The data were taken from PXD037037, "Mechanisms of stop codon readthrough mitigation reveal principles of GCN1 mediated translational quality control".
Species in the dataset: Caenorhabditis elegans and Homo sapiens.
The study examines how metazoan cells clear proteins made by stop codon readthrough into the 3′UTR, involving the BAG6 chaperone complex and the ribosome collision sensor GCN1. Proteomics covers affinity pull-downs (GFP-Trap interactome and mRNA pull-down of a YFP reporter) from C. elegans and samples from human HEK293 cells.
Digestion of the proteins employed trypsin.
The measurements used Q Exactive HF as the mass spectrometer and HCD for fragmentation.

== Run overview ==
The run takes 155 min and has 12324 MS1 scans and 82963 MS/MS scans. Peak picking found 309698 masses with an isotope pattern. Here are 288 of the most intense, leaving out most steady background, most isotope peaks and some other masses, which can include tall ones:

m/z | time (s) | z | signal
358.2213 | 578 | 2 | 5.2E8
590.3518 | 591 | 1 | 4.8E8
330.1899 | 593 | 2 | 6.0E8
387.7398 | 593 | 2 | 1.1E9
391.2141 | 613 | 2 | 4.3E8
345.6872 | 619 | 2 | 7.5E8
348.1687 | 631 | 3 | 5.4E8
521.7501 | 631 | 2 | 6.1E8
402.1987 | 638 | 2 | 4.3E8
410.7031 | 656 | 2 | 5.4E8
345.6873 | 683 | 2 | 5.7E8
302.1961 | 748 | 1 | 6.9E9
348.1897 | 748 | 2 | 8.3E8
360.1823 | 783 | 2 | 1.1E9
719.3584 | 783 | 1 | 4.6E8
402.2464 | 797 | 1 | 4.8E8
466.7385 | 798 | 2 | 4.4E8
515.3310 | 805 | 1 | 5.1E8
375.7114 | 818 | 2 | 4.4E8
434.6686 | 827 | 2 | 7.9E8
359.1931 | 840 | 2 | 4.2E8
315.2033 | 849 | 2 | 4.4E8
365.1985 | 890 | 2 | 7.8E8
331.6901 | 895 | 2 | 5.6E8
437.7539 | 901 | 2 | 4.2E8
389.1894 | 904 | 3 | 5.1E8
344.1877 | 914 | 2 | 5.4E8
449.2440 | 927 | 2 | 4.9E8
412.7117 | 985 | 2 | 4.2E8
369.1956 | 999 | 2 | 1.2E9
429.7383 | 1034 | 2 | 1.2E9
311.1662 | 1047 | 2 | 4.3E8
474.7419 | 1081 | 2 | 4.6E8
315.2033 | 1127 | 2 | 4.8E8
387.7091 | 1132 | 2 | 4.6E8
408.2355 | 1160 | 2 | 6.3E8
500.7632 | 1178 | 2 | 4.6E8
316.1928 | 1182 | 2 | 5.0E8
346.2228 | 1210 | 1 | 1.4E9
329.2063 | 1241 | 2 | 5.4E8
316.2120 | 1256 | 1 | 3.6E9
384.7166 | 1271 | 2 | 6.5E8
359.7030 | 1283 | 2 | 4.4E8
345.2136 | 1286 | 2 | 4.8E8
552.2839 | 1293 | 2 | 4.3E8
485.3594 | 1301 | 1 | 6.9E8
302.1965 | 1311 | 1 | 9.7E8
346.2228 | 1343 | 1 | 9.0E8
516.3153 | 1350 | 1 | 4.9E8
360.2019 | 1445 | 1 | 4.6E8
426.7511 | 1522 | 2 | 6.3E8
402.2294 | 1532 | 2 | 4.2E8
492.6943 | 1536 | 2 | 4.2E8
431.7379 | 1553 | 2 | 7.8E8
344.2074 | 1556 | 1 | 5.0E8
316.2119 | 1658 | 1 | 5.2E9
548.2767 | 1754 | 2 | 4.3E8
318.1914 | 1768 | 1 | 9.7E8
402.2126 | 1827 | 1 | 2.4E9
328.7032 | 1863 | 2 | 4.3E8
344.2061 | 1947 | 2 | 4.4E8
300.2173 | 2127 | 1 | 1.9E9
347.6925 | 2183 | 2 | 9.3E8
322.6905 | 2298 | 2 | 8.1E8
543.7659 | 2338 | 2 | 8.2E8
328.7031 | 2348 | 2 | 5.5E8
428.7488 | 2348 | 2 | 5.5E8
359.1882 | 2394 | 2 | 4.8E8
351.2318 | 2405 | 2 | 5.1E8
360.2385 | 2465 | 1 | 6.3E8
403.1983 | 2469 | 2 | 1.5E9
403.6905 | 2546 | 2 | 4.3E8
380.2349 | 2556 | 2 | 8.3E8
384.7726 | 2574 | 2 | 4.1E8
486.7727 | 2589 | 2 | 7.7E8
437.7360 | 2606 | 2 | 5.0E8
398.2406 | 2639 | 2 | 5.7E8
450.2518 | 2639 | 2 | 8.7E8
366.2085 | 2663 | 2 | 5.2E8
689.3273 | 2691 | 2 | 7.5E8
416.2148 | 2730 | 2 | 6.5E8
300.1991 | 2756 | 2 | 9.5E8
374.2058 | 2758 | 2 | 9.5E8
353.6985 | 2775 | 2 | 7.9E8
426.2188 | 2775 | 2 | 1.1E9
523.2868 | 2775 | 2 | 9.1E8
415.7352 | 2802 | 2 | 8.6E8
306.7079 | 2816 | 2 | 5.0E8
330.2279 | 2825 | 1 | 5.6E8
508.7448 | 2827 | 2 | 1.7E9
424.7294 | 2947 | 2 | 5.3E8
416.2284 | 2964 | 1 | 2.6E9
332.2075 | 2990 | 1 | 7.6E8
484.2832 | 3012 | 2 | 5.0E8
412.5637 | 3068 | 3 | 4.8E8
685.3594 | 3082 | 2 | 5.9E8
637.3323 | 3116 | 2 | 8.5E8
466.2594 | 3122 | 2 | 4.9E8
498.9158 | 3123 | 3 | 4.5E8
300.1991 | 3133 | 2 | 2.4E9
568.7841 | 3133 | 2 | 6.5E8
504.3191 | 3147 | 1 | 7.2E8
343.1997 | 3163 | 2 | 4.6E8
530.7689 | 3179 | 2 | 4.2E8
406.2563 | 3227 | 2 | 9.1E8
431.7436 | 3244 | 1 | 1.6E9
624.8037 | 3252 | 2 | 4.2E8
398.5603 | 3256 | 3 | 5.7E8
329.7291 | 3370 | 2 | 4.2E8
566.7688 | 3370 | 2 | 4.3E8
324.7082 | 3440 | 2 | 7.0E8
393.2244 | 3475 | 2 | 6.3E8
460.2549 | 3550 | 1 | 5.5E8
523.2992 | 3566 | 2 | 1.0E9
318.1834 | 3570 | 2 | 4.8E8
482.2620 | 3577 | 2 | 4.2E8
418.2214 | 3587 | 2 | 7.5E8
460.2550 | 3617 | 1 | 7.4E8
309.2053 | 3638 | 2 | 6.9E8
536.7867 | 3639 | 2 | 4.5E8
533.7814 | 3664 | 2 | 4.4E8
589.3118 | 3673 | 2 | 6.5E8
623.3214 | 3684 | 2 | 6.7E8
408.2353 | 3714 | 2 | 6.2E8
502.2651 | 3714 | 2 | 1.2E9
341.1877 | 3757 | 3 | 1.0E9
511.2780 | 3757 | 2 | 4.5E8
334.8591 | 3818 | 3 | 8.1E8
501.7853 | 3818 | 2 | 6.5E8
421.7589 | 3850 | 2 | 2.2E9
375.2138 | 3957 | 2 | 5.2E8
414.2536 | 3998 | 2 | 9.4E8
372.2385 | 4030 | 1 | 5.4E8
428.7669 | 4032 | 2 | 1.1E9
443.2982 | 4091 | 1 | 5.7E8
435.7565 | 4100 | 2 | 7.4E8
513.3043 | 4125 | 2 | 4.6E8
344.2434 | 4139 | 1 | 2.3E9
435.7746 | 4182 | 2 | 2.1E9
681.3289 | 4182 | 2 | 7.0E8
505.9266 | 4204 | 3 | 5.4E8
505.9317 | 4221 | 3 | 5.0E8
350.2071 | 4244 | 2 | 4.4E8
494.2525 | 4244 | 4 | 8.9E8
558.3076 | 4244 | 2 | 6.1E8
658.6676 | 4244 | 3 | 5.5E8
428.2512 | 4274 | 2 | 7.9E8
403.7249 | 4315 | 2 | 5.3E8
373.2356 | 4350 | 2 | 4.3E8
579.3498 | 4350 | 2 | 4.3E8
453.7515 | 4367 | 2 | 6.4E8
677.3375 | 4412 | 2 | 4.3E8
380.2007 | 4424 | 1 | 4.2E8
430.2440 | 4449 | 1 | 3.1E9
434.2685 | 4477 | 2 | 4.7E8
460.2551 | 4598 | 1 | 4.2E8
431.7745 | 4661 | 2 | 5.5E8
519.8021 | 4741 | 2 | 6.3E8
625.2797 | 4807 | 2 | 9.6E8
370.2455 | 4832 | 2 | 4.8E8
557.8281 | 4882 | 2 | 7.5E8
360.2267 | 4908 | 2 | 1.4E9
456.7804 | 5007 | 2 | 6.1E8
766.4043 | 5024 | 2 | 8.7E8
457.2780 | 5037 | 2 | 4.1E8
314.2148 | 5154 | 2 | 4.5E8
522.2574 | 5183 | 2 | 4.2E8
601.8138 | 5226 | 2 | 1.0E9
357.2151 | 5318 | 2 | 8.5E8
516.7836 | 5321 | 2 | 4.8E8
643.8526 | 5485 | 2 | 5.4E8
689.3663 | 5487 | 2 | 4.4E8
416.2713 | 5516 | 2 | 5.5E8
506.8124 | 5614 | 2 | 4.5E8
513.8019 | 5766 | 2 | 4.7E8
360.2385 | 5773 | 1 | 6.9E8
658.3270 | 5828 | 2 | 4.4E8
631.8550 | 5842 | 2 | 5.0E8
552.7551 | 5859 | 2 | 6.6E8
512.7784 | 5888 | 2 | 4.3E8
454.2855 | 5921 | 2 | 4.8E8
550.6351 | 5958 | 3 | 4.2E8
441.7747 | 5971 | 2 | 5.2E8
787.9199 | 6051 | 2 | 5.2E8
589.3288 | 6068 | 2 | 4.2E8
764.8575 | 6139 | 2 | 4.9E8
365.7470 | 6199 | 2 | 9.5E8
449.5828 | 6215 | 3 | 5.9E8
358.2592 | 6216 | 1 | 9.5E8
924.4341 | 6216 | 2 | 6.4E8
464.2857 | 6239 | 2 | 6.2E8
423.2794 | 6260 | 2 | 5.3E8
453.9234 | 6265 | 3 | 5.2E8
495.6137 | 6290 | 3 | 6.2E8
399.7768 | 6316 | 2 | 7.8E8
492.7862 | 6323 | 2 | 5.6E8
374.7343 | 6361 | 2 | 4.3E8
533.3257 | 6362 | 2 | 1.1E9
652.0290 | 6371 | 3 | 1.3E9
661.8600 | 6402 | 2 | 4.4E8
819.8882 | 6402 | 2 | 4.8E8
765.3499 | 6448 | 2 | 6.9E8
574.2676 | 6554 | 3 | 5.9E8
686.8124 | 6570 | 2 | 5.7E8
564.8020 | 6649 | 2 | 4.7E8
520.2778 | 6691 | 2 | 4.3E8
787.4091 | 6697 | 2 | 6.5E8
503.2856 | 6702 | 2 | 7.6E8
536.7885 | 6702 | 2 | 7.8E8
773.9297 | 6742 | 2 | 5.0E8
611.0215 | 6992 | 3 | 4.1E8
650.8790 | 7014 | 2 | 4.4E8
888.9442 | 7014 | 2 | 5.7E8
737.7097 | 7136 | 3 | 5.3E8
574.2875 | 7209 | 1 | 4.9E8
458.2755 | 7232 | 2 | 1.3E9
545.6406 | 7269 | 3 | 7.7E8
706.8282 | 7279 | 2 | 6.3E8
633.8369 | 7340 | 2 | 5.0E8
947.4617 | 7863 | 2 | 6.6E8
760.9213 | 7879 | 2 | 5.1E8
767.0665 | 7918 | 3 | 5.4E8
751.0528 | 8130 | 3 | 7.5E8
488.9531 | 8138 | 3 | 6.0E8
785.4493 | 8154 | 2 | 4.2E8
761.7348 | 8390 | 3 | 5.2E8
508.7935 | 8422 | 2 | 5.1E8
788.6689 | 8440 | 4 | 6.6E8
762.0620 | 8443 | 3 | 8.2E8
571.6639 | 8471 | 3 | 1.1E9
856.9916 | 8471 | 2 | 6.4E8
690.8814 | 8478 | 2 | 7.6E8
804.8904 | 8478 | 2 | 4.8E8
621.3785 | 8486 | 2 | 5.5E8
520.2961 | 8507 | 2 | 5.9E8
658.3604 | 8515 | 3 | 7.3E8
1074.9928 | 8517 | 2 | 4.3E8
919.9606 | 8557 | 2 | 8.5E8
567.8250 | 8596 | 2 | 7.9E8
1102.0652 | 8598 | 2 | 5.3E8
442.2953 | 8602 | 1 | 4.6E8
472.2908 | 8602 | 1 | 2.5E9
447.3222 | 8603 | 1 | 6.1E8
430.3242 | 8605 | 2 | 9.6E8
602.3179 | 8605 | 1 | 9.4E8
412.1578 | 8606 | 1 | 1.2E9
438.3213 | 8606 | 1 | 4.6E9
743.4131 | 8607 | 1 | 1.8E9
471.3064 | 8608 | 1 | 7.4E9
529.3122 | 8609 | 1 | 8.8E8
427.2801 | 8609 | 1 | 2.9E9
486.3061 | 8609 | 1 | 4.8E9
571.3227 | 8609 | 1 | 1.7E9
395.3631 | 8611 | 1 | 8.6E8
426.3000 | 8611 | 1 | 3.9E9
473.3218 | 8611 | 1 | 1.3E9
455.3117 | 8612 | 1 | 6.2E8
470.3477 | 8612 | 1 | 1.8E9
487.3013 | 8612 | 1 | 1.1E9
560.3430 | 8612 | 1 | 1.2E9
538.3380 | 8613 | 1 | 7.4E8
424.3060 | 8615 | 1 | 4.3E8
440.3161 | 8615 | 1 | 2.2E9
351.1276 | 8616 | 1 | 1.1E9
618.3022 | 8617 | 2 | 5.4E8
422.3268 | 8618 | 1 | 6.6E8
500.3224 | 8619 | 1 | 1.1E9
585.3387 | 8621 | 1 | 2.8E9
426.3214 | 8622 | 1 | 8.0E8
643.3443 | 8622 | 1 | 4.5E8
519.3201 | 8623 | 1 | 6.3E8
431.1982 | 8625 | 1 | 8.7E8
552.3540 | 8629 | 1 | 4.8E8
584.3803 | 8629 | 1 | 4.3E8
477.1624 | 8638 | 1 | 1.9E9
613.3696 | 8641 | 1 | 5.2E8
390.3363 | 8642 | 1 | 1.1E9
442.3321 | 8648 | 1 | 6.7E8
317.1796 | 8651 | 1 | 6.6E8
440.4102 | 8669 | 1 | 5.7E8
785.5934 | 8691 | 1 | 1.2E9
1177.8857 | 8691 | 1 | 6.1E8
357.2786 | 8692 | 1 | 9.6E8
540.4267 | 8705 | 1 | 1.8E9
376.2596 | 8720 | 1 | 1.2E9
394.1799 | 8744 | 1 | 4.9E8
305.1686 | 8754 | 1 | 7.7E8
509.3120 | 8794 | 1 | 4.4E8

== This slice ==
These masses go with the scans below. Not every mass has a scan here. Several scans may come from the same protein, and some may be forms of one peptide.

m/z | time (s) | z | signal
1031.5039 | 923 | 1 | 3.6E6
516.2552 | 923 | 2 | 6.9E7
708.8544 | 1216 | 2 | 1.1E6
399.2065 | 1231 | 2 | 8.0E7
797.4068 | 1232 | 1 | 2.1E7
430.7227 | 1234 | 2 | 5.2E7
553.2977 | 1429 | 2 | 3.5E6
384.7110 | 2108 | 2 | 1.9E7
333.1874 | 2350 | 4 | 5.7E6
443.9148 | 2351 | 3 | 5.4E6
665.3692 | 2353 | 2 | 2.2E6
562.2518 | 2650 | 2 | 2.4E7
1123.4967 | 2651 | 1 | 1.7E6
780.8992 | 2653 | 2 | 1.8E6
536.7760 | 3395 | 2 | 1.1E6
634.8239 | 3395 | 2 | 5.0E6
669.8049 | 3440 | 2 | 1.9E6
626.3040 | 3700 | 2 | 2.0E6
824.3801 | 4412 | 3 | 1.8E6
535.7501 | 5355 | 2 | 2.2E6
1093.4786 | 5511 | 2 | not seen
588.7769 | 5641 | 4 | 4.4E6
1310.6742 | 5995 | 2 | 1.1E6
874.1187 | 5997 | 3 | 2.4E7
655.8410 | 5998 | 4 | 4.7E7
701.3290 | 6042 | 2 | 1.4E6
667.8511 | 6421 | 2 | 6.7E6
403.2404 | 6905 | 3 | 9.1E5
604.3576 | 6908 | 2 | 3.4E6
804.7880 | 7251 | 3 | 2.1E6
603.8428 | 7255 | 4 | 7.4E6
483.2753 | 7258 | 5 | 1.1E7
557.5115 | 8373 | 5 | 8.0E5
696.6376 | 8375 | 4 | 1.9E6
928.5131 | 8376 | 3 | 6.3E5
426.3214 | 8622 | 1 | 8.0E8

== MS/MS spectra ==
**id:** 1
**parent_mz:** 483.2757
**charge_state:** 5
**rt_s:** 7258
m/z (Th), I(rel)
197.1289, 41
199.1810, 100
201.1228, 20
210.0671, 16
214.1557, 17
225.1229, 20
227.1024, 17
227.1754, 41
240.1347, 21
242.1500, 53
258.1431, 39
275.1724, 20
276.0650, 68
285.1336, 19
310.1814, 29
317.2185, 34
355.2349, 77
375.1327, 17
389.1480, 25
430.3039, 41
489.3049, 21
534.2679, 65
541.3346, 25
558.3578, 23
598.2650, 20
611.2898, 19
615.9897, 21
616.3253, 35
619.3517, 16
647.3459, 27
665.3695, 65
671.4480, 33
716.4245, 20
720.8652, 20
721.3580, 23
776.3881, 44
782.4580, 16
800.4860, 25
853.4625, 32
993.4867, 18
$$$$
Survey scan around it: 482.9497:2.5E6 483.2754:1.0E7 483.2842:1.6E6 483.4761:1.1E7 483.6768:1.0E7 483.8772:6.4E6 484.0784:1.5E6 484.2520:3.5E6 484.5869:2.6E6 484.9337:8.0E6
Call: LLQLVC(cam)DIKPELHHNLTLQK 0.90
Peak identities:
mz,ion
199.1810,a2
227.1754,b2
258.1431,y2-NH3
275.1724,y2
355.2349,b3
375.1327,internal VC(cam)D
389.1480,internal C(cam)DI
489.3049,y4
615.9897,y15³⁺
616.3253,y15³⁺ M+1
665.3695,y11²⁺
Probable co-eluting peptide: FRETIELQIGLK (3+), giving y3 317.2185, y4 430.3039, b4 534.2679, y6 671.4480, y7 800.4860

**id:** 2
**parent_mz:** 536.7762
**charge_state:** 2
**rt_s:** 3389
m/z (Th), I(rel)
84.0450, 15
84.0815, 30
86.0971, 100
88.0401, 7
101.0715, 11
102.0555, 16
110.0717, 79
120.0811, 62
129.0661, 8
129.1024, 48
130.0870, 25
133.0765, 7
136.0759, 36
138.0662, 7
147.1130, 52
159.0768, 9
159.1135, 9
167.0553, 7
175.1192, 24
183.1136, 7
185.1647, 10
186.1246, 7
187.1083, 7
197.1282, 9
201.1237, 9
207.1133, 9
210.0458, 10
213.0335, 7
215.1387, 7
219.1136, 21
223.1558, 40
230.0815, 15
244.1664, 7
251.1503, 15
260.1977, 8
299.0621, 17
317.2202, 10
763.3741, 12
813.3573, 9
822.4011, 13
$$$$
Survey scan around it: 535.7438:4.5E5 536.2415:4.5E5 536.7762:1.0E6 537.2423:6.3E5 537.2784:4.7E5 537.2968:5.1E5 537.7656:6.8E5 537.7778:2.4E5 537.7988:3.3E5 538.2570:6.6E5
Call: HIDEGGFGIK 0.90
Peak identities:
mz,ion
84.0450,imm. E-H2O
84.0815,imm. K-NH3
86.0971,imm. L/I
88.0401,imm. D
102.0555,imm. E
110.0717,imm. H
120.0811,imm. F
129.1024,y1-H2O
130.0870,y1-NH3
147.1130,y1
223.1558,a2
251.1503,b2
260.1977,y2
317.2202,y3
813.3573,b8
822.4011,y8

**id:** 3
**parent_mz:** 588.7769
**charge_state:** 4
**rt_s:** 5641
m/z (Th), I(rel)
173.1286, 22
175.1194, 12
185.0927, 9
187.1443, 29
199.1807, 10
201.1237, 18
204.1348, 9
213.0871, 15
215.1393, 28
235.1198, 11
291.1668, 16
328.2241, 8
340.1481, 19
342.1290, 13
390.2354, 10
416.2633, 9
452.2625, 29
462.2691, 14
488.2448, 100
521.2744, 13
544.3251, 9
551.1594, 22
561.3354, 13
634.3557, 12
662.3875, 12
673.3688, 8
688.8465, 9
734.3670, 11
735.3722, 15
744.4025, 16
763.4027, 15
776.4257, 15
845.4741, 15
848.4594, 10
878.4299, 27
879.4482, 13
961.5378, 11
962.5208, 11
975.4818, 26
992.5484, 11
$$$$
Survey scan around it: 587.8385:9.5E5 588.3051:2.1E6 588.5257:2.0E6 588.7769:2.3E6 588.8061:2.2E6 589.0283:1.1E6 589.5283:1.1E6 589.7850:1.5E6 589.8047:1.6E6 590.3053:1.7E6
Call: M(ox)C(cam)DQISDAVLDAHLAQDPHAK at M+1 0.40
Peak identities:
mz,ion
201.1237,y2-NH3
452.2625,y4
551.1594,b4

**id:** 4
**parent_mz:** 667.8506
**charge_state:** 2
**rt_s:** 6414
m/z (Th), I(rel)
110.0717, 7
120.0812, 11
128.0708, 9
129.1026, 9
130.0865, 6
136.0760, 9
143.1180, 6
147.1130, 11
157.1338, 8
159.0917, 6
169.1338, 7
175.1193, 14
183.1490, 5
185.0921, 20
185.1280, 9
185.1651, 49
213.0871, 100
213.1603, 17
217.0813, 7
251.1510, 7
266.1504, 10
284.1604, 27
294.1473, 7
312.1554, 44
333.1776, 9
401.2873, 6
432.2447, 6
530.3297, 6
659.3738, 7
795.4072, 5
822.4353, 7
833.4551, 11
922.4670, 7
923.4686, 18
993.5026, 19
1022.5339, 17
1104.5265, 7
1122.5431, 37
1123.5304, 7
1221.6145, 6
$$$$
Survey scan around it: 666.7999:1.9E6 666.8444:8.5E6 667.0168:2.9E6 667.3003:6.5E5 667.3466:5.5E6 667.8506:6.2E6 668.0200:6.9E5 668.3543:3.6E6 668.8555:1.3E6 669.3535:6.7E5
Call: IVEGNYEELLR 0.99
Peak identities:
mz,ion
136.0760,imm. Y
175.1193,y1
185.1651,a2
213.1603,b2
401.2873,y3
530.3297,y4
659.3738,y5
822.4353,y6
993.5026,y8
1104.5265,y9-H2O
1122.5431,y9
1221.6145,y10

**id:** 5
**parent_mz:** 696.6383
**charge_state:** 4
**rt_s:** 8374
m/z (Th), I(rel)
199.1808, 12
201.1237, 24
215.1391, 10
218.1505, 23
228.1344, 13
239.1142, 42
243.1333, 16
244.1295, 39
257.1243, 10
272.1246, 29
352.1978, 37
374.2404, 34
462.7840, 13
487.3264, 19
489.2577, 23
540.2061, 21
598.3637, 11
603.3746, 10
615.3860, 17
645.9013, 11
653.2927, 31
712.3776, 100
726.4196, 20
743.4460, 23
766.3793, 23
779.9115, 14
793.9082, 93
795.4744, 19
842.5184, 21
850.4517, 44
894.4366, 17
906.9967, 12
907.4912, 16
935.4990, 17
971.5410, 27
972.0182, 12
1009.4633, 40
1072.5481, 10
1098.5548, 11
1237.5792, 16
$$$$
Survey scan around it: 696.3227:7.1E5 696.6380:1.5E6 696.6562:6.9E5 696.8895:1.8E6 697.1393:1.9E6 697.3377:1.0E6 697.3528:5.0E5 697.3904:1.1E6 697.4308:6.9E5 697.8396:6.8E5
Call: THIHPIRPNELDYILEVQQIGVAK 0.99
Peak identities:
mz,ion
201.1237,y2-NH3
215.1391,internal EL-CO
218.1505,y2
228.1344,internal VQ
239.1142,b2
243.1333,internal EL
257.1243,internal QQ
352.1978,b3
374.2404,y4
487.3264,y5
489.2577,b4
598.3637,y6-NH3
615.3860,y6
712.3776,b12²⁺
726.4196,y7-NH3
743.4460,y7
793.9082,b13²⁺
842.5184,y8
850.4517,b14²⁺
906.9967,b15²⁺
907.4912,y16-H2O²⁺
971.5410,y9

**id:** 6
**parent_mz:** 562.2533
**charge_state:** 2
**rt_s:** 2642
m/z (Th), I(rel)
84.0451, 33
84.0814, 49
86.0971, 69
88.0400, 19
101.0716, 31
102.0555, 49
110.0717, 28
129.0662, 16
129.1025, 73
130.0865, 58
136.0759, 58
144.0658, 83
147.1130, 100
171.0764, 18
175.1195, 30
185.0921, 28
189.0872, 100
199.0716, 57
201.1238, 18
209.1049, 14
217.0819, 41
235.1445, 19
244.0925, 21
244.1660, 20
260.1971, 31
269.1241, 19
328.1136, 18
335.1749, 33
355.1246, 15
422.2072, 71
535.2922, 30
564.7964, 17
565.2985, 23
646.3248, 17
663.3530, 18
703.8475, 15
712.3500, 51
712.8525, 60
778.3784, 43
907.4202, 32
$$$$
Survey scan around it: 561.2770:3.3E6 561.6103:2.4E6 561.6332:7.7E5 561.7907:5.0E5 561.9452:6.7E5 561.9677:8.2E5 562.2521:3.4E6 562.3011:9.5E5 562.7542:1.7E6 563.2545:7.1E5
Call: DTEDQISGMK 0.99
Peak identities:
mz,ion
84.0451,imm. E-H2O
84.0814,imm. K-NH3
86.0971,imm. L/I
88.0400,a1
101.0716,imm. Q
102.0555,imm. E
129.1025,y1-H2O
130.0865,y1-NH3
147.1130,y1
189.0872,a2
199.0716,b2-H2O
201.1238,internal IS
217.0819,b2
244.0925,internal DQ
328.1136,b3-H2O
335.1749,y3
422.2072,y4
535.2922,y5
646.3248,y6-NH3
663.3530,y6
778.3784,y7
907.4202,y8

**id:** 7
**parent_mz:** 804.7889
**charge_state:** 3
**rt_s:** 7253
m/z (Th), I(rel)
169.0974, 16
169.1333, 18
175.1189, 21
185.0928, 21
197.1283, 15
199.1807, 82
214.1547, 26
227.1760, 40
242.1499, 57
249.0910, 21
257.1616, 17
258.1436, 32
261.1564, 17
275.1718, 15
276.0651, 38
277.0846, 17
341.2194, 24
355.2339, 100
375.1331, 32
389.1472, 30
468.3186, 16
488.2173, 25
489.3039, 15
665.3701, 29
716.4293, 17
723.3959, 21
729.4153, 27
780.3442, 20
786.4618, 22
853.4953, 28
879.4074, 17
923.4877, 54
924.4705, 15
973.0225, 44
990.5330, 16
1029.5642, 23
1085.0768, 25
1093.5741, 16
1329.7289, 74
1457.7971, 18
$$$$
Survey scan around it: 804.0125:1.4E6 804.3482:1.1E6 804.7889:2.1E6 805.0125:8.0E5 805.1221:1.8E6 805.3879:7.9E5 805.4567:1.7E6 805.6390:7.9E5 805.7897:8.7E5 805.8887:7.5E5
Same neutral mass as scan 1, at another charge and at about the same time. The peaks in common include that scan's b2, b3, y2, y4 and y11²⁺.
Call: LLQLVC(cam)DIKPELHHNLTLQK 0.99
Peak identities:
mz,ion
199.1807,a2
214.1547,internal LQ-CO
227.1760,b2
242.1499,internal LQ
257.1616,y2-H2O
258.1436,y2-NH3
275.1718,y2
276.0651,internal C(cam)D
341.2194,internal QLV
355.2339,b3
375.1331,internal VC(cam)D
389.1472,internal C(cam)DI
468.3186,b4
488.2173,internal LVC(cam)D
489.3039,y4
665.3701,y11²⁺
716.4293,y6
729.4153,y12²⁺
853.4953,y7
923.4877,y15²⁺
973.0225,y16²⁺
1029.5642,y17²⁺
1085.0768,y18-NH3²⁺
1329.7289,y11

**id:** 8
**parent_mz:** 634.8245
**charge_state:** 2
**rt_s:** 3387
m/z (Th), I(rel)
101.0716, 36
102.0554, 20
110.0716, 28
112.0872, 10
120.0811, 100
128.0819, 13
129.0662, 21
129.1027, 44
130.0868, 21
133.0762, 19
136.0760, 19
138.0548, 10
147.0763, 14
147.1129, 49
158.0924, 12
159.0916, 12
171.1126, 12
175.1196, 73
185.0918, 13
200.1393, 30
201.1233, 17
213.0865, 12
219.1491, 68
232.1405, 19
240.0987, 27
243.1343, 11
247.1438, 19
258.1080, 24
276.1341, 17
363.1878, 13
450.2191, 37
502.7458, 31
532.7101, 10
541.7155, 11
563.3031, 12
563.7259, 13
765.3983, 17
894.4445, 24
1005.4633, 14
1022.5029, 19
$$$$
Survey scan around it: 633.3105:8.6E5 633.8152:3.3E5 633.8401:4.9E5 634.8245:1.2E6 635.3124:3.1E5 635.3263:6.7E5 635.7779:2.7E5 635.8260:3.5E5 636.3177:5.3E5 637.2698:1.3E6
Call: VFQETTISTDK 0.99
Peak identities:
mz,ion
101.0716,imm. Q
102.0554,imm. E
120.0811,imm. F
129.1027,y1-H2O
130.0868,y1-NH3
147.1129,y1
201.1233,internal IS
219.1491,a2
240.0987,internal QE-H2O
247.1438,b2
258.1080,internal QE
276.1341,internal FQ
363.1878,y3
450.2191,y4
502.7458,y9-H2O²⁺
563.3031,y5
765.3983,y7
894.4445,y8
1022.5029,y9

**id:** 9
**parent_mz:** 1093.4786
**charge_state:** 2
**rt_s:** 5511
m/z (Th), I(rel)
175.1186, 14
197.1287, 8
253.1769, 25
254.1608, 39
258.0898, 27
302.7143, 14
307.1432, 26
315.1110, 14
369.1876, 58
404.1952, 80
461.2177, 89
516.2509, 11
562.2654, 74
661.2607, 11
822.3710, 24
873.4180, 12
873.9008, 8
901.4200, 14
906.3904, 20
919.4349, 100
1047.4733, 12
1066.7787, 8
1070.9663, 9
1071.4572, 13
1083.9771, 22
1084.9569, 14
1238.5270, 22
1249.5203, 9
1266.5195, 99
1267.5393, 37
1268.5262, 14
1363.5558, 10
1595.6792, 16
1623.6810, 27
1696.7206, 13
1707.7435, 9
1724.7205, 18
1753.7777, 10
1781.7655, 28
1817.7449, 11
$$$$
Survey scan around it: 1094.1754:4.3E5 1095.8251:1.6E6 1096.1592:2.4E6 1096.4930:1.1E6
Call: unassigned

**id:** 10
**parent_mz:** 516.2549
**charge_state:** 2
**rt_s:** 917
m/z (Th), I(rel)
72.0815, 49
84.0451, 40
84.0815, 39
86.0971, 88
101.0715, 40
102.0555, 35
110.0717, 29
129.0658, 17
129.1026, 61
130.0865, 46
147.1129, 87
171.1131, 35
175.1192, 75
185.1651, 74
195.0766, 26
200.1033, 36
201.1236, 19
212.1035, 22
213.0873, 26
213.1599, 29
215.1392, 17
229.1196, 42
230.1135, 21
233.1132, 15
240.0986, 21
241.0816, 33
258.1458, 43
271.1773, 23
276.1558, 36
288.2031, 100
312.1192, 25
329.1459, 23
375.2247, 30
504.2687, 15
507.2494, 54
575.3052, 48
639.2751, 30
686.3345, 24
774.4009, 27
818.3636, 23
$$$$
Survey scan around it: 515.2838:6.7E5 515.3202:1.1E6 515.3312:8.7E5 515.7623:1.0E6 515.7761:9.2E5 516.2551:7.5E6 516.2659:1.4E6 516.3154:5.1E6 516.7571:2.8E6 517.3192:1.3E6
Call: QEAQAEVEK 0.99
Peak identities:
mz,ion
72.0815,imm. V
84.0451,imm. E-H2O
84.0815,imm. K-NH3
101.0715,a1
102.0555,imm. E
129.1026,y1-H2O
130.0865,y1-NH3
147.1129,y1
200.1033,internal AQ
201.1236,internal EV-CO
229.1196,internal EV
230.1135,a2
240.0986,b2-H2O
241.0816,b2-NH3
258.1458,y2-H2O
276.1558,y2
312.1192,b3-NH3
329.1459,b3
375.2247,y3
504.2687,y4
507.2494,p-H2O²⁺
575.3052,y5
639.2751,b6-H2O
686.3345,y6-NH3
774.4009,y7

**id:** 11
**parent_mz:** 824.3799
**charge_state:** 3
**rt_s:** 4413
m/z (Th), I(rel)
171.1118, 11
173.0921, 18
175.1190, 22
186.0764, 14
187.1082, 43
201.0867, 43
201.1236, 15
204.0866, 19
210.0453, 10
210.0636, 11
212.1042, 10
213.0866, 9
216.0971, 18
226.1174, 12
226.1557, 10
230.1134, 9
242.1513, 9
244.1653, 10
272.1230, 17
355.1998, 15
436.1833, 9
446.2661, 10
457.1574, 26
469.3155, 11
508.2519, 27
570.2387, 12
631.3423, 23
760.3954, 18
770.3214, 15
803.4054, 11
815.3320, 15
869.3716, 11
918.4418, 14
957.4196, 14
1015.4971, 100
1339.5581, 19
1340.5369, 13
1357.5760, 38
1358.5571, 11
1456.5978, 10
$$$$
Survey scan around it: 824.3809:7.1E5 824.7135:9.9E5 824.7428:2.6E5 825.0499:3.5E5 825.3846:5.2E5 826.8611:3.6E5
Call: EAAEAARQENGDDVPDDEIAEVK 0.90
Peak identities:
mz,ion
173.0921,a2
201.0867,b2
213.0866,internal PD
272.1230,b3
446.2661,y4
457.1574,internal PDDE
508.2519,y9²⁺
570.2387,internal PDDEI
803.4054,y7
918.4418,y8
1015.4971,y9
1339.5581,b13-H2O
1340.5369,b13-NH3
1357.5760,b13

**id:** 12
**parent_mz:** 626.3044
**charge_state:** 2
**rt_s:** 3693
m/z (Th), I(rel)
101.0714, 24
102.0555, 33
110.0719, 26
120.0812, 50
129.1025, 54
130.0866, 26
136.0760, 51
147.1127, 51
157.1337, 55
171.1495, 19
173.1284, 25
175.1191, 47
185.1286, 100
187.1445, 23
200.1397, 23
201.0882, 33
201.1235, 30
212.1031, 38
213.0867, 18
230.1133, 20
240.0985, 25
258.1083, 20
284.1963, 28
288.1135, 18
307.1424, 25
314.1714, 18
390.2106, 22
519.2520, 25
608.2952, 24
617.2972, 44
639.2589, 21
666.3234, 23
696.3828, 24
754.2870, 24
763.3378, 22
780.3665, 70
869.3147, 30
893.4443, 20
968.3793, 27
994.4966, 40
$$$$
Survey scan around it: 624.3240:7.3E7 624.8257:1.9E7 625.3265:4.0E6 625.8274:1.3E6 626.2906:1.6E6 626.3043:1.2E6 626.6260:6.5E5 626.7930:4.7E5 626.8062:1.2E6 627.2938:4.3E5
Call: QETINFETNR 0.99
Peak identities:
mz,ion
101.0714,a1
102.0555,imm. E
120.0812,imm. F
175.1191,y1
230.1133,a2
240.0985,b2-H2O
258.1083,b2
390.2106,y3
519.2520,y4
617.2972,p-H2O²⁺
666.3234,y5
763.3378,y6-NH3
780.3665,y6
893.4443,y7
994.4966,y8

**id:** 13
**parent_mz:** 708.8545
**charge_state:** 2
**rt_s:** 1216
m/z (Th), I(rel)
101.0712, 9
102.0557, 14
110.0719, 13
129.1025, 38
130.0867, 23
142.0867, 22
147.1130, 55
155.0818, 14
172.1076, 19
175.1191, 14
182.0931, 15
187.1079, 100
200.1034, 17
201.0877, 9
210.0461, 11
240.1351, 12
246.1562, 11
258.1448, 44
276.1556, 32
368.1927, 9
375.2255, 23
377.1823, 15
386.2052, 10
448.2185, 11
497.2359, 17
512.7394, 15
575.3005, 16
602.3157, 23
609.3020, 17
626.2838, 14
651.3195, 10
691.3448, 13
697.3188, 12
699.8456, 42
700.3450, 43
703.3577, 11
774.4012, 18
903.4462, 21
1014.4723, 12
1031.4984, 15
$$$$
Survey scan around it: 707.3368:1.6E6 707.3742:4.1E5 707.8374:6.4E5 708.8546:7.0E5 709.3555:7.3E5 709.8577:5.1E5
Compared with scan 10, this peptide measures about 385.20 Da heavier. The peaks in common include that scan's y1, y2, y3, y5 and y7.
Call: QAK(cm)QEAQAEVEK 0.75
Peak identities:
mz,ion
101.0712,a1
102.0557,imm. E
129.1025,y1-H2O
130.0867,y1-NH3
147.1130,y1
172.1076,a2
182.0931,b2-H2O
200.1034,b2
201.0877,internal EA
258.1448,y2-H2O
276.1556,y2
368.1927,b3-H2O
375.2255,y3
386.2052,b3
448.2185,b8-H2O²⁺
497.2359,b4-NH3
512.7394,b9-H2O²⁺
575.3005,y5
609.3020,y10²⁺
626.2838,b5-NH3
697.3188,b6-NH3
699.8456,p-H2O²⁺
700.3450,p-NH3²⁺
703.3577,y6
774.4012,y7
903.4462,y8
1014.4723,y9-NH3
1031.4984,y9

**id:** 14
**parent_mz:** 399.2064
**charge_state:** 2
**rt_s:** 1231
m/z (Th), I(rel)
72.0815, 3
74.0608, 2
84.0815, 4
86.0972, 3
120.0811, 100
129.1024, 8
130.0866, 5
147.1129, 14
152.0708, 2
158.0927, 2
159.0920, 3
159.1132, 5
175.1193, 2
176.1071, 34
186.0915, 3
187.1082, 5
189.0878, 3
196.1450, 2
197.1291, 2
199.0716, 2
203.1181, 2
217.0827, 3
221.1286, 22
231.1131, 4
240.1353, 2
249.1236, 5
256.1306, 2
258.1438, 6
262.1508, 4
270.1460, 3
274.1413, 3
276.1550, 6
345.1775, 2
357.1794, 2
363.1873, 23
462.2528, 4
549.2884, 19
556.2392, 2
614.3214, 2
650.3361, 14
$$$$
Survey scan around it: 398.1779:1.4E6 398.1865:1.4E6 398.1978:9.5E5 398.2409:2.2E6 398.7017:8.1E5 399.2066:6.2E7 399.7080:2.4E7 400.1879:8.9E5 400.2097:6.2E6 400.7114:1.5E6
Call: FTSVSEK 0.99
Peak identities:
mz,ion
72.0815,imm. V
74.0608,imm. T
84.0815,imm. K-NH3
120.0811,imm. F
129.1024,y1-H2O
130.0866,y1-NH3
147.1129,y1
159.1132,internal SV-CO
187.1082,internal SV
189.0878,internal TS
199.0716,internal SE-H2O
217.0827,internal SE
221.1286,a2
231.1131,b2-H2O
249.1236,b2
256.1306,internal SVS-H2O
258.1438,y2-H2O
274.1413,internal SVS
276.1550,y2
345.1775,y3-H2O
363.1873,y3
462.2528,y4
549.2884,y5
650.3361,y6

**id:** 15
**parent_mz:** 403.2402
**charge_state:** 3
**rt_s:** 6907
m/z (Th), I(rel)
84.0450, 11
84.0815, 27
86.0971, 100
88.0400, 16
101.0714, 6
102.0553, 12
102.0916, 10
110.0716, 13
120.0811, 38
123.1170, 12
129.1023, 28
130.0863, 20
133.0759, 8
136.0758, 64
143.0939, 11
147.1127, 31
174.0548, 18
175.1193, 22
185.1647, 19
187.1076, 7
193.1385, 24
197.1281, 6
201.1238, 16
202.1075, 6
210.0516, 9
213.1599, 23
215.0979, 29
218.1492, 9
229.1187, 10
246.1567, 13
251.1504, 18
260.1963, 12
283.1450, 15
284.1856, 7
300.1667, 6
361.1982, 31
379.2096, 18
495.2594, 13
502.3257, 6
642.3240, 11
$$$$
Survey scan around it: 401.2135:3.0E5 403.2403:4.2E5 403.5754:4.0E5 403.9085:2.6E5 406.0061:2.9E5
Call: HLQIDVELLK 0.99
Peak identities:
mz,ion
84.0450,imm. E-H2O
84.0815,imm. K-NH3
86.0971,imm. L/I
88.0400,imm. D
101.0714,imm. Q
102.0553,imm. E
110.0716,imm. H
129.1023,y1-H2O
130.0863,y1-NH3
147.1127,y1
251.1504,b2
260.1963,y2
361.1982,b3-H2O
379.2096,b3
502.3257,y4

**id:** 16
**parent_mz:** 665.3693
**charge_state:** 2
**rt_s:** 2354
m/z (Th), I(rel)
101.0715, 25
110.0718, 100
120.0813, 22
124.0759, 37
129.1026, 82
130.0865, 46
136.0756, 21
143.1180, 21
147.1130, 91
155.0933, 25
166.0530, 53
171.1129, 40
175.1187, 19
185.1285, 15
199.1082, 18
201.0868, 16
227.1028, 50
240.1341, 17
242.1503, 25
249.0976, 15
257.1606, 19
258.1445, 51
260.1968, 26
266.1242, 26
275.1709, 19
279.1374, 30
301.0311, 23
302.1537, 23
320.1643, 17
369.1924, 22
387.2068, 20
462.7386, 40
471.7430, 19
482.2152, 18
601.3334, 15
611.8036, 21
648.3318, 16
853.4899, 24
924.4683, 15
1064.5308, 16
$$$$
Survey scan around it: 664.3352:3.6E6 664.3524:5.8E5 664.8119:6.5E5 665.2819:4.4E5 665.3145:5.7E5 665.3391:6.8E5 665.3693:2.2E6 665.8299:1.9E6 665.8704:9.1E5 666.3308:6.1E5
Call: PELHHNLTLQK 0.99
Peak identities:
mz,ion
101.0715,imm. Q
110.0718,imm. H
129.1026,y1-H2O
130.0865,y1-NH3
147.1130,y1
199.1082,a2
227.1028,b2
257.1606,y2-H2O
258.1445,y2-NH3
275.1709,y2
462.7386,b8-H2O²⁺
471.7430,b8²⁺
853.4899,y7
924.4683,b8-H2O

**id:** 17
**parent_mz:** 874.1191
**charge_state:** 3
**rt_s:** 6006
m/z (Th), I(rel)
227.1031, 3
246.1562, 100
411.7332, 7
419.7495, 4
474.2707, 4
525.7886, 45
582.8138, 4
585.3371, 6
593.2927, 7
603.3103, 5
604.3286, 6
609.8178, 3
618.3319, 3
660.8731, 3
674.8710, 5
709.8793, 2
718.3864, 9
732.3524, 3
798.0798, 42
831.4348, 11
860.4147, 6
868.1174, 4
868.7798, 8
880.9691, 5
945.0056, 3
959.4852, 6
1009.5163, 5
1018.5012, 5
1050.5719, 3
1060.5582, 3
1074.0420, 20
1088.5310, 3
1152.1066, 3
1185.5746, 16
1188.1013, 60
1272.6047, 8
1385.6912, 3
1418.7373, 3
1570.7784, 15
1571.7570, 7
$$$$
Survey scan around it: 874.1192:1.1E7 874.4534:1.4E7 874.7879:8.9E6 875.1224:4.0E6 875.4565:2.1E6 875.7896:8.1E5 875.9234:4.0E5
Call: LDSLRPRPDNALSPEVQEEIDAR 0.99
Peak identities:
mz,ion
227.1031,internal PE
246.1562,y2
419.7495,b7²⁺
474.2707,y4
525.7886,b9²⁺
582.8138,b10²⁺
585.3371,b5
593.2927,y10²⁺
603.3103,y5
609.8178,b11-NH3²⁺
618.3319,b11²⁺
674.8710,b12²⁺
709.8793,b13-NH3²⁺
718.3864,b13²⁺
732.3524,y6
798.0798,y21³⁺
831.4348,b15²⁺
860.4147,y7
868.1174,p-H2O³⁺
880.9691,b16²⁺
945.0056,b17²⁺
959.4852,y8
1009.5163,b18²⁺
1018.5012,y18²⁺
1050.5719,b9
1074.0420,b19²⁺
1088.5310,y9
1185.5746,y10
1188.1013,b21²⁺
1272.6047,y11
1385.6912,y12
1418.7373,b13-NH3
1570.7784,y14

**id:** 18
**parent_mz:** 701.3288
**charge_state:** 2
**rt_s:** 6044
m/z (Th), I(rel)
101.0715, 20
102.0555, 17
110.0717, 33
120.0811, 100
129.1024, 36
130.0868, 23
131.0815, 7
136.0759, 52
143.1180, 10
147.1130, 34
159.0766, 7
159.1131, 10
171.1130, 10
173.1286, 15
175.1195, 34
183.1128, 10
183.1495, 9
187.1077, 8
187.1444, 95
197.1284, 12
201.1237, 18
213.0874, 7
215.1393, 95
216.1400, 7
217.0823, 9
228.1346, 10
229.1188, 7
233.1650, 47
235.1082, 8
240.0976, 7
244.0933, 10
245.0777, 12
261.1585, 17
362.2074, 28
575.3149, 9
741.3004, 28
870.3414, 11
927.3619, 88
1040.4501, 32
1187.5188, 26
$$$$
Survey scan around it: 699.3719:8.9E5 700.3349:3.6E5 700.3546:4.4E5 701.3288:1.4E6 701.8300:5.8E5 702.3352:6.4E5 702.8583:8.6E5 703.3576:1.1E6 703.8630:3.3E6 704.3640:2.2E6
Call: TLFIGEGN(deam)AC(cam)YR 0.90
Peak identities:
mz,ion
102.0555,imm. E
120.0811,imm. F
136.0759,imm. Y
143.1180,internal IG-CO
171.1130,internal IG
175.1195,y1
187.1444,a2
197.1284,b2-H2O
215.1393,b2
216.1400,b2 M+1
233.1650,internal LF-CO
244.0933,internal GEG
261.1585,internal LF
362.2074,b3
741.3004,y6
870.3414,y7
927.3619,y8
1040.4501,y9
1187.5188,y10

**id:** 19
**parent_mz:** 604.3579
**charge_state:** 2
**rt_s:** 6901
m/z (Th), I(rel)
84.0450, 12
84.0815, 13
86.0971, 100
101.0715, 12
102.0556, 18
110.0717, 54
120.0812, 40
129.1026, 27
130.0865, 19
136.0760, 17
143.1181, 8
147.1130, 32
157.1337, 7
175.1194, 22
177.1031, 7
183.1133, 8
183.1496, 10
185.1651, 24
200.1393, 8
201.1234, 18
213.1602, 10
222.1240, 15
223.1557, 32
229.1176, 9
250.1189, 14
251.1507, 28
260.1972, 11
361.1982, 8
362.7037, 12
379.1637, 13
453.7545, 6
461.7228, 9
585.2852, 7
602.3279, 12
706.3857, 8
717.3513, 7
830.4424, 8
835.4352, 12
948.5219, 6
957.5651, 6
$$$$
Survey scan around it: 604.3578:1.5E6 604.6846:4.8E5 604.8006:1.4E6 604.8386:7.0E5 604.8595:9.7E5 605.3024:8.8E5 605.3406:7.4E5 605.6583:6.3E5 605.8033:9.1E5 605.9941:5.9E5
Same neutral mass as scan 15, in a different charge state and at about the same time. Recurring here: scan 15's b2, y1 and y2.
Call: HLQIDVELLK 0.99
Peak identities:
mz,ion
84.0450,imm. E-H2O
84.0815,imm. K-NH3
86.0971,imm. L/I
101.0715,imm. Q
102.0556,imm. E
110.0717,imm. H
129.1026,y1-H2O
130.0865,y1-NH3
147.1130,y1
201.1234,internal ID-CO
223.1557,a2
229.1176,internal ID
251.1507,b2
260.1972,y2
361.1982,b3-H2O
706.3857,b6
835.4352,b7
948.5219,b8
957.5651,y8

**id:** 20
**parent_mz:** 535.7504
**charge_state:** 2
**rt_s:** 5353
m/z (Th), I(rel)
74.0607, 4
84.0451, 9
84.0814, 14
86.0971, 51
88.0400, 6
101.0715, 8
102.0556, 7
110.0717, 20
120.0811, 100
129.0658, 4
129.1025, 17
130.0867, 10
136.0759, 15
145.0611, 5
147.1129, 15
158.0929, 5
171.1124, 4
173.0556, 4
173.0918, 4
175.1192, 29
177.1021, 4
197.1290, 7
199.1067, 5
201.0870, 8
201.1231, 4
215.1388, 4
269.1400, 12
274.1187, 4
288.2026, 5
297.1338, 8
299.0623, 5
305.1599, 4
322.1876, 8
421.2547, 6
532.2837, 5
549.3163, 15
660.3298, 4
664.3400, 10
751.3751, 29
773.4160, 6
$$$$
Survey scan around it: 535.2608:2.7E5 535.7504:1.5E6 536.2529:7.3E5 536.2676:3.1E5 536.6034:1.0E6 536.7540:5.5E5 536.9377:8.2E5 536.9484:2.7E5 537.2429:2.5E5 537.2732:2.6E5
Call: DGFSDQVFR 0.99
Peak identities:
mz,ion
84.0451,imm. Q-NH3
88.0400,a1
101.0715,imm. Q
120.0811,imm. F
145.0611,a2
158.0929,y1-NH3
173.0556,b2
175.1192,y1
305.1599,y2-NH3
322.1876,y2
421.2547,y3
532.2837,y4-NH3
549.3163,y4
664.3400,y5
751.3751,y6

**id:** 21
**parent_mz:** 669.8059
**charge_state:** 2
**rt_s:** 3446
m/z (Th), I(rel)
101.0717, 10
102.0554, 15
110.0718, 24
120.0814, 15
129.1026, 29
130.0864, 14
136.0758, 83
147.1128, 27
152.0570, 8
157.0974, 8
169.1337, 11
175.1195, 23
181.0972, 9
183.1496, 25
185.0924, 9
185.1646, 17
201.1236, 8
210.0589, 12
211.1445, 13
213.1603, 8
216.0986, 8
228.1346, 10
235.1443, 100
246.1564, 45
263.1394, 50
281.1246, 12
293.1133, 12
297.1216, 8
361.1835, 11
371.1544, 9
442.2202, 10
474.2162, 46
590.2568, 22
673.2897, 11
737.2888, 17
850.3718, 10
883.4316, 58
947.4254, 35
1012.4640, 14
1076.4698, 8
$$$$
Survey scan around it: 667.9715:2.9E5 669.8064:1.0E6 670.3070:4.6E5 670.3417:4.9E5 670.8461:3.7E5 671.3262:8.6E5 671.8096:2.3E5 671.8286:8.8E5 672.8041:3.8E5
Call: VYEPLM(ox)NDDAR 0.99
Peak identities:
mz,ion
102.0554,imm. E
136.0758,imm. Y
175.1195,y1
183.1496,internal PL-CO
211.1445,internal PL
235.1443,a2
246.1564,y2
263.1394,b2
293.1133,internal YE
361.1835,y3
442.2202,y8-CH4SO²⁺
474.2162,y8²⁺
590.2568,y5
673.2897,y6-CH4SO
737.2888,y6
850.3718,y7
883.4316,y8-CH4SO
947.4254,y8
1012.4640,y9-CH4SO
1076.4698,y9

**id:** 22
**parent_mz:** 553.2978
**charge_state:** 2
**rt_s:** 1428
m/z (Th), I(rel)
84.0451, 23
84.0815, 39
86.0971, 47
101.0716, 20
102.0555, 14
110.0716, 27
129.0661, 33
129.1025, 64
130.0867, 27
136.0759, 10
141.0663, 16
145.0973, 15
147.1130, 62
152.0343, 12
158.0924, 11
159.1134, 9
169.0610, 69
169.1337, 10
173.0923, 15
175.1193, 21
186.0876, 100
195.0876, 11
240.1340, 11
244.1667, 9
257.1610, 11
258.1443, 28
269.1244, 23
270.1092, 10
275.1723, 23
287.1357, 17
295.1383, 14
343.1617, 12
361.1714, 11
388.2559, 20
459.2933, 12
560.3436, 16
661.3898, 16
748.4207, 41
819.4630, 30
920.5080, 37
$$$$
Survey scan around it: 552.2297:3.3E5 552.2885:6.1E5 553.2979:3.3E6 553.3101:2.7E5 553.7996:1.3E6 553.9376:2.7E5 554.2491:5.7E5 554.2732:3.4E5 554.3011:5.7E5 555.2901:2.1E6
Call: GQTASTTALQK 0.99
Peak identities:
mz,ion
84.0451,imm. Q-NH3
84.0815,imm. K-NH3
86.0971,imm. L/I
101.0716,imm. Q
129.1025,y1-H2O
130.0867,y1-NH3
145.0973,internal TA-CO
147.1130,y1
158.0924,a2
169.0610,b2-NH3
173.0923,internal TA
186.0876,b2
257.1610,y2-H2O
258.1443,y2-NH3
269.1244,b3-H2O
270.1092,b3-NH3
275.1723,y2
287.1357,b3
361.1714,internal TAST
388.2559,y3
459.2933,y4
560.3436,y5
661.3898,y6
748.4207,y7
819.4630,y8
920.5080,y9

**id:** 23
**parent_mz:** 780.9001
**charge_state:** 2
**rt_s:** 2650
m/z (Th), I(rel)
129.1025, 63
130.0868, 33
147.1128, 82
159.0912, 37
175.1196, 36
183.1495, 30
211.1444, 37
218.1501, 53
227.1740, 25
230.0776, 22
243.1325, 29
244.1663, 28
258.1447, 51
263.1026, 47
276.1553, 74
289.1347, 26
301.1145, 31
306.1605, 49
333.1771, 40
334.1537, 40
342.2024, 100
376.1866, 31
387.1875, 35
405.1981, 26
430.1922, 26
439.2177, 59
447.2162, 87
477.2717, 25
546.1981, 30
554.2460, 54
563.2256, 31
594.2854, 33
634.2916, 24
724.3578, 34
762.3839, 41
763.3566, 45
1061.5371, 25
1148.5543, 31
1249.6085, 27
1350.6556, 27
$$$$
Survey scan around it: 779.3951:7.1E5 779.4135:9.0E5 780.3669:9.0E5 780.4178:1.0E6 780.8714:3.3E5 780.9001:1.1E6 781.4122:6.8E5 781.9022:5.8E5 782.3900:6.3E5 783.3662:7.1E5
Call: LPTTSGGTGGPSTSGGVK 0.90
Peak identities:
mz,ion
129.1025,y1-H2O
130.0868,y1-NH3
147.1128,y1
183.1495,a2
211.1444,b2
387.1875,internal PTTS
430.1922,internal PSTSG
724.3578,y17²⁺
1061.5371,y13
1148.5543,y14
1249.6085,y15
1350.6556,y16

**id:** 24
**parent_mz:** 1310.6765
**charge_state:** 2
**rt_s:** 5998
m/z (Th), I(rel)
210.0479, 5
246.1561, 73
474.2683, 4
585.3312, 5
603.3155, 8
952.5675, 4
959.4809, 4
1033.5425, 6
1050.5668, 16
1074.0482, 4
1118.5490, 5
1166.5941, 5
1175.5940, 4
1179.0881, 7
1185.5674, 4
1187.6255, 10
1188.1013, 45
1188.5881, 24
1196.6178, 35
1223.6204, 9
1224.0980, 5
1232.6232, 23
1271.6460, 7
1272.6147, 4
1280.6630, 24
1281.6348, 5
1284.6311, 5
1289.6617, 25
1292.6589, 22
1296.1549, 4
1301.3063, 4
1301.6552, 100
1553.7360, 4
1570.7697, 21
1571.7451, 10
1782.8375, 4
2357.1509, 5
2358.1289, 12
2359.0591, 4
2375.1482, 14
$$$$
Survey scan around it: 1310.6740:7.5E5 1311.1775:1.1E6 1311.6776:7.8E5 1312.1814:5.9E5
Same neutral mass as scan 17, in a different charge state and at about the same time. The peaks in common include scan 17's b21²⁺, y2, y4, y5, y8, y10, y11 and y14.
Call: LDSLRPRPDNALSPEVQEEIDAR 0.99
Peak identities:
mz,ion
246.1561,y2
474.2683,y4
585.3312,b5
603.3155,y5
959.4809,y8
1033.5425,b9-NH3
1050.5668,b9
1074.0482,b19²⁺
1179.0881,b21-H2O²⁺
1185.5674,y10
1187.6255,y21-H2O²⁺
1188.1013,b21²⁺
1196.6178,y21²⁺
1223.6204,b22²⁺
1272.6147,y11
1301.6552,p-H2O²⁺
1553.7360,y14-NH3
1570.7697,y14
1782.8375,y16
2357.1509,b21-H2O
2358.1289,b21-NH3
2375.1482,b21

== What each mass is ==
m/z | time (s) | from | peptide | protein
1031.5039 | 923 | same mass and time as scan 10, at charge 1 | QEAQAEVEK | vha-10
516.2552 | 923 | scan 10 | QEAQAEVEK | vha-10
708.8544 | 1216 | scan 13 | QAK(cm)QEAQAEVEK (uncertain) | vha-10, if the peptide is right
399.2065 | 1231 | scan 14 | FTSVSEK | Cytochrome c oxidase polypeptide VIIc (Q9GYI1)
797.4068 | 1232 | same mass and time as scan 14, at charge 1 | FTSVSEK | Cytochrome c oxidase polypeptide VIIc (Q9GYI1)
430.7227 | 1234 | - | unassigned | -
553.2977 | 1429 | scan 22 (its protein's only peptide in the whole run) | GQTASTTALQK | HIG1 domain-containing protein (O01257) (rests on one peptide)
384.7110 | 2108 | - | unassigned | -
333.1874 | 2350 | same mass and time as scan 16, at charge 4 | PELHHNLTLQK | vha-10
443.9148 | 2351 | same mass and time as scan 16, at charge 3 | PELHHNLTLQK | vha-10
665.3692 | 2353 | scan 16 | PELHHNLTLQK | vha-10
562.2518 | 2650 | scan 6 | DTEDQISGMK | vha-10
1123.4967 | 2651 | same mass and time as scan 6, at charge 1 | DTEDQISGMK | vha-10
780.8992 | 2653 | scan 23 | LPTTSGGTGGPSTSGGVK | ints-1
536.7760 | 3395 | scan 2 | HIDEGGFGIK | ints-1
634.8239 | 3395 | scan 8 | VFQETTISTDK | rrp-1
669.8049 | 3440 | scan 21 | VYEPLM(ox)NDDAR | Y71F9B.2
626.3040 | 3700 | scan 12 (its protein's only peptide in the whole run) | QETINFETNR | gldi-4 (rests on one peptide)
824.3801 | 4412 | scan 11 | EAAEAARQENGDDVPDDEIAEVK | rrp-1
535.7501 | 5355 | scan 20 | DGFSDQVFR | aph-2
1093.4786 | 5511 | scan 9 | unassigned | -
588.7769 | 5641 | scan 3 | M(ox)C(cam)DQISDAVLDAHLAQDPHAK at M+1 (only a guess) | sams-3 (or a close relative), if the peptide is right
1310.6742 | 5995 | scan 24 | LDSLRPRPDNALSPEVQEEIDAR | Cytochrome c oxidase polypeptide VIIc (Q9GYI1)
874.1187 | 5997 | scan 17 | LDSLRPRPDNALSPEVQEEIDAR | Cytochrome c oxidase polypeptide VIIc (Q9GYI1)
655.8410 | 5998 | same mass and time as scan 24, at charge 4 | LDSLRPRPDNALSPEVQEEIDAR | Cytochrome c oxidase polypeptide VIIc (Q9GYI1)
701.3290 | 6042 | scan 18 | TLFIGEGN(deam)AC(cam)YR | aph-2
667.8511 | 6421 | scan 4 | IVEGNYEELLR | Y71F9B.2
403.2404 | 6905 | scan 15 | HLQIDVELLK | sams-3
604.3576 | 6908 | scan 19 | HLQIDVELLK | sams-3
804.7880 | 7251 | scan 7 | LLQLVC(cam)DIKPELHHNLTLQK | vha-10
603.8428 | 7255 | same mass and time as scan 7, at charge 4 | LLQLVC(cam)DIKPELHHNLTLQK | vha-10
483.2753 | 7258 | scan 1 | LLQLVC(cam)DIKPELHHNLTLQK | vha-10
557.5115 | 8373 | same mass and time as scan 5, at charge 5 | THIHPIRPNELDYILEVQQIGVAK | aph-2
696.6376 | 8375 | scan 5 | THIHPIRPNELDYILEVQQIGVAK | aph-2
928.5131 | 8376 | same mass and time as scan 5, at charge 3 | THIHPIRPNELDYILEVQQIGVAK | aph-2
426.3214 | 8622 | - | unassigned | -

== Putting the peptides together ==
- Scans 1, 6, 7, 10 and 16: 4 peptides of Probable V-type proton ATPase subunit G (vha-10, P91303). These scans cover residues 38-46, 76-85 and 99-118 of its 126 residues. Scan 13 may belong here too.
- Scans 2 and 23: 2 peptides of Integrator complex subunit 1 RPB2-binding domain-containing protein (ints-1, O01483). These scans cover residues 28-45 and 1813-1822 of its 1884 residues.
- Scans 4 and 21: 2 peptides of Phosphatidate cytidylyltransferase, mitochondrial (Y71F9B.2, Q9N4G7). These scans cover residues 193-214 of its 321 residues.
- Scans 5, 18 and 20: 3 peptides of Nicastrin (aph-2, Q23316). These scans cover residues 17-37 and 370-393 of its 723 residues.
- Scans 8 and 11: 2 peptides of Ribosomal RNA processing protein 1 homolog (rrp-1, Q18674). These scans cover residues 146-156 and 334-356 of its 397 residues.
- Scans 14, 17 and 24: 2 peptides of Cytochrome c oxidase polypeptide VIIc (CELE_F29B9.11, Q9GYI1). These scans cover residues 32-38 and 60-82 of its 88 residues.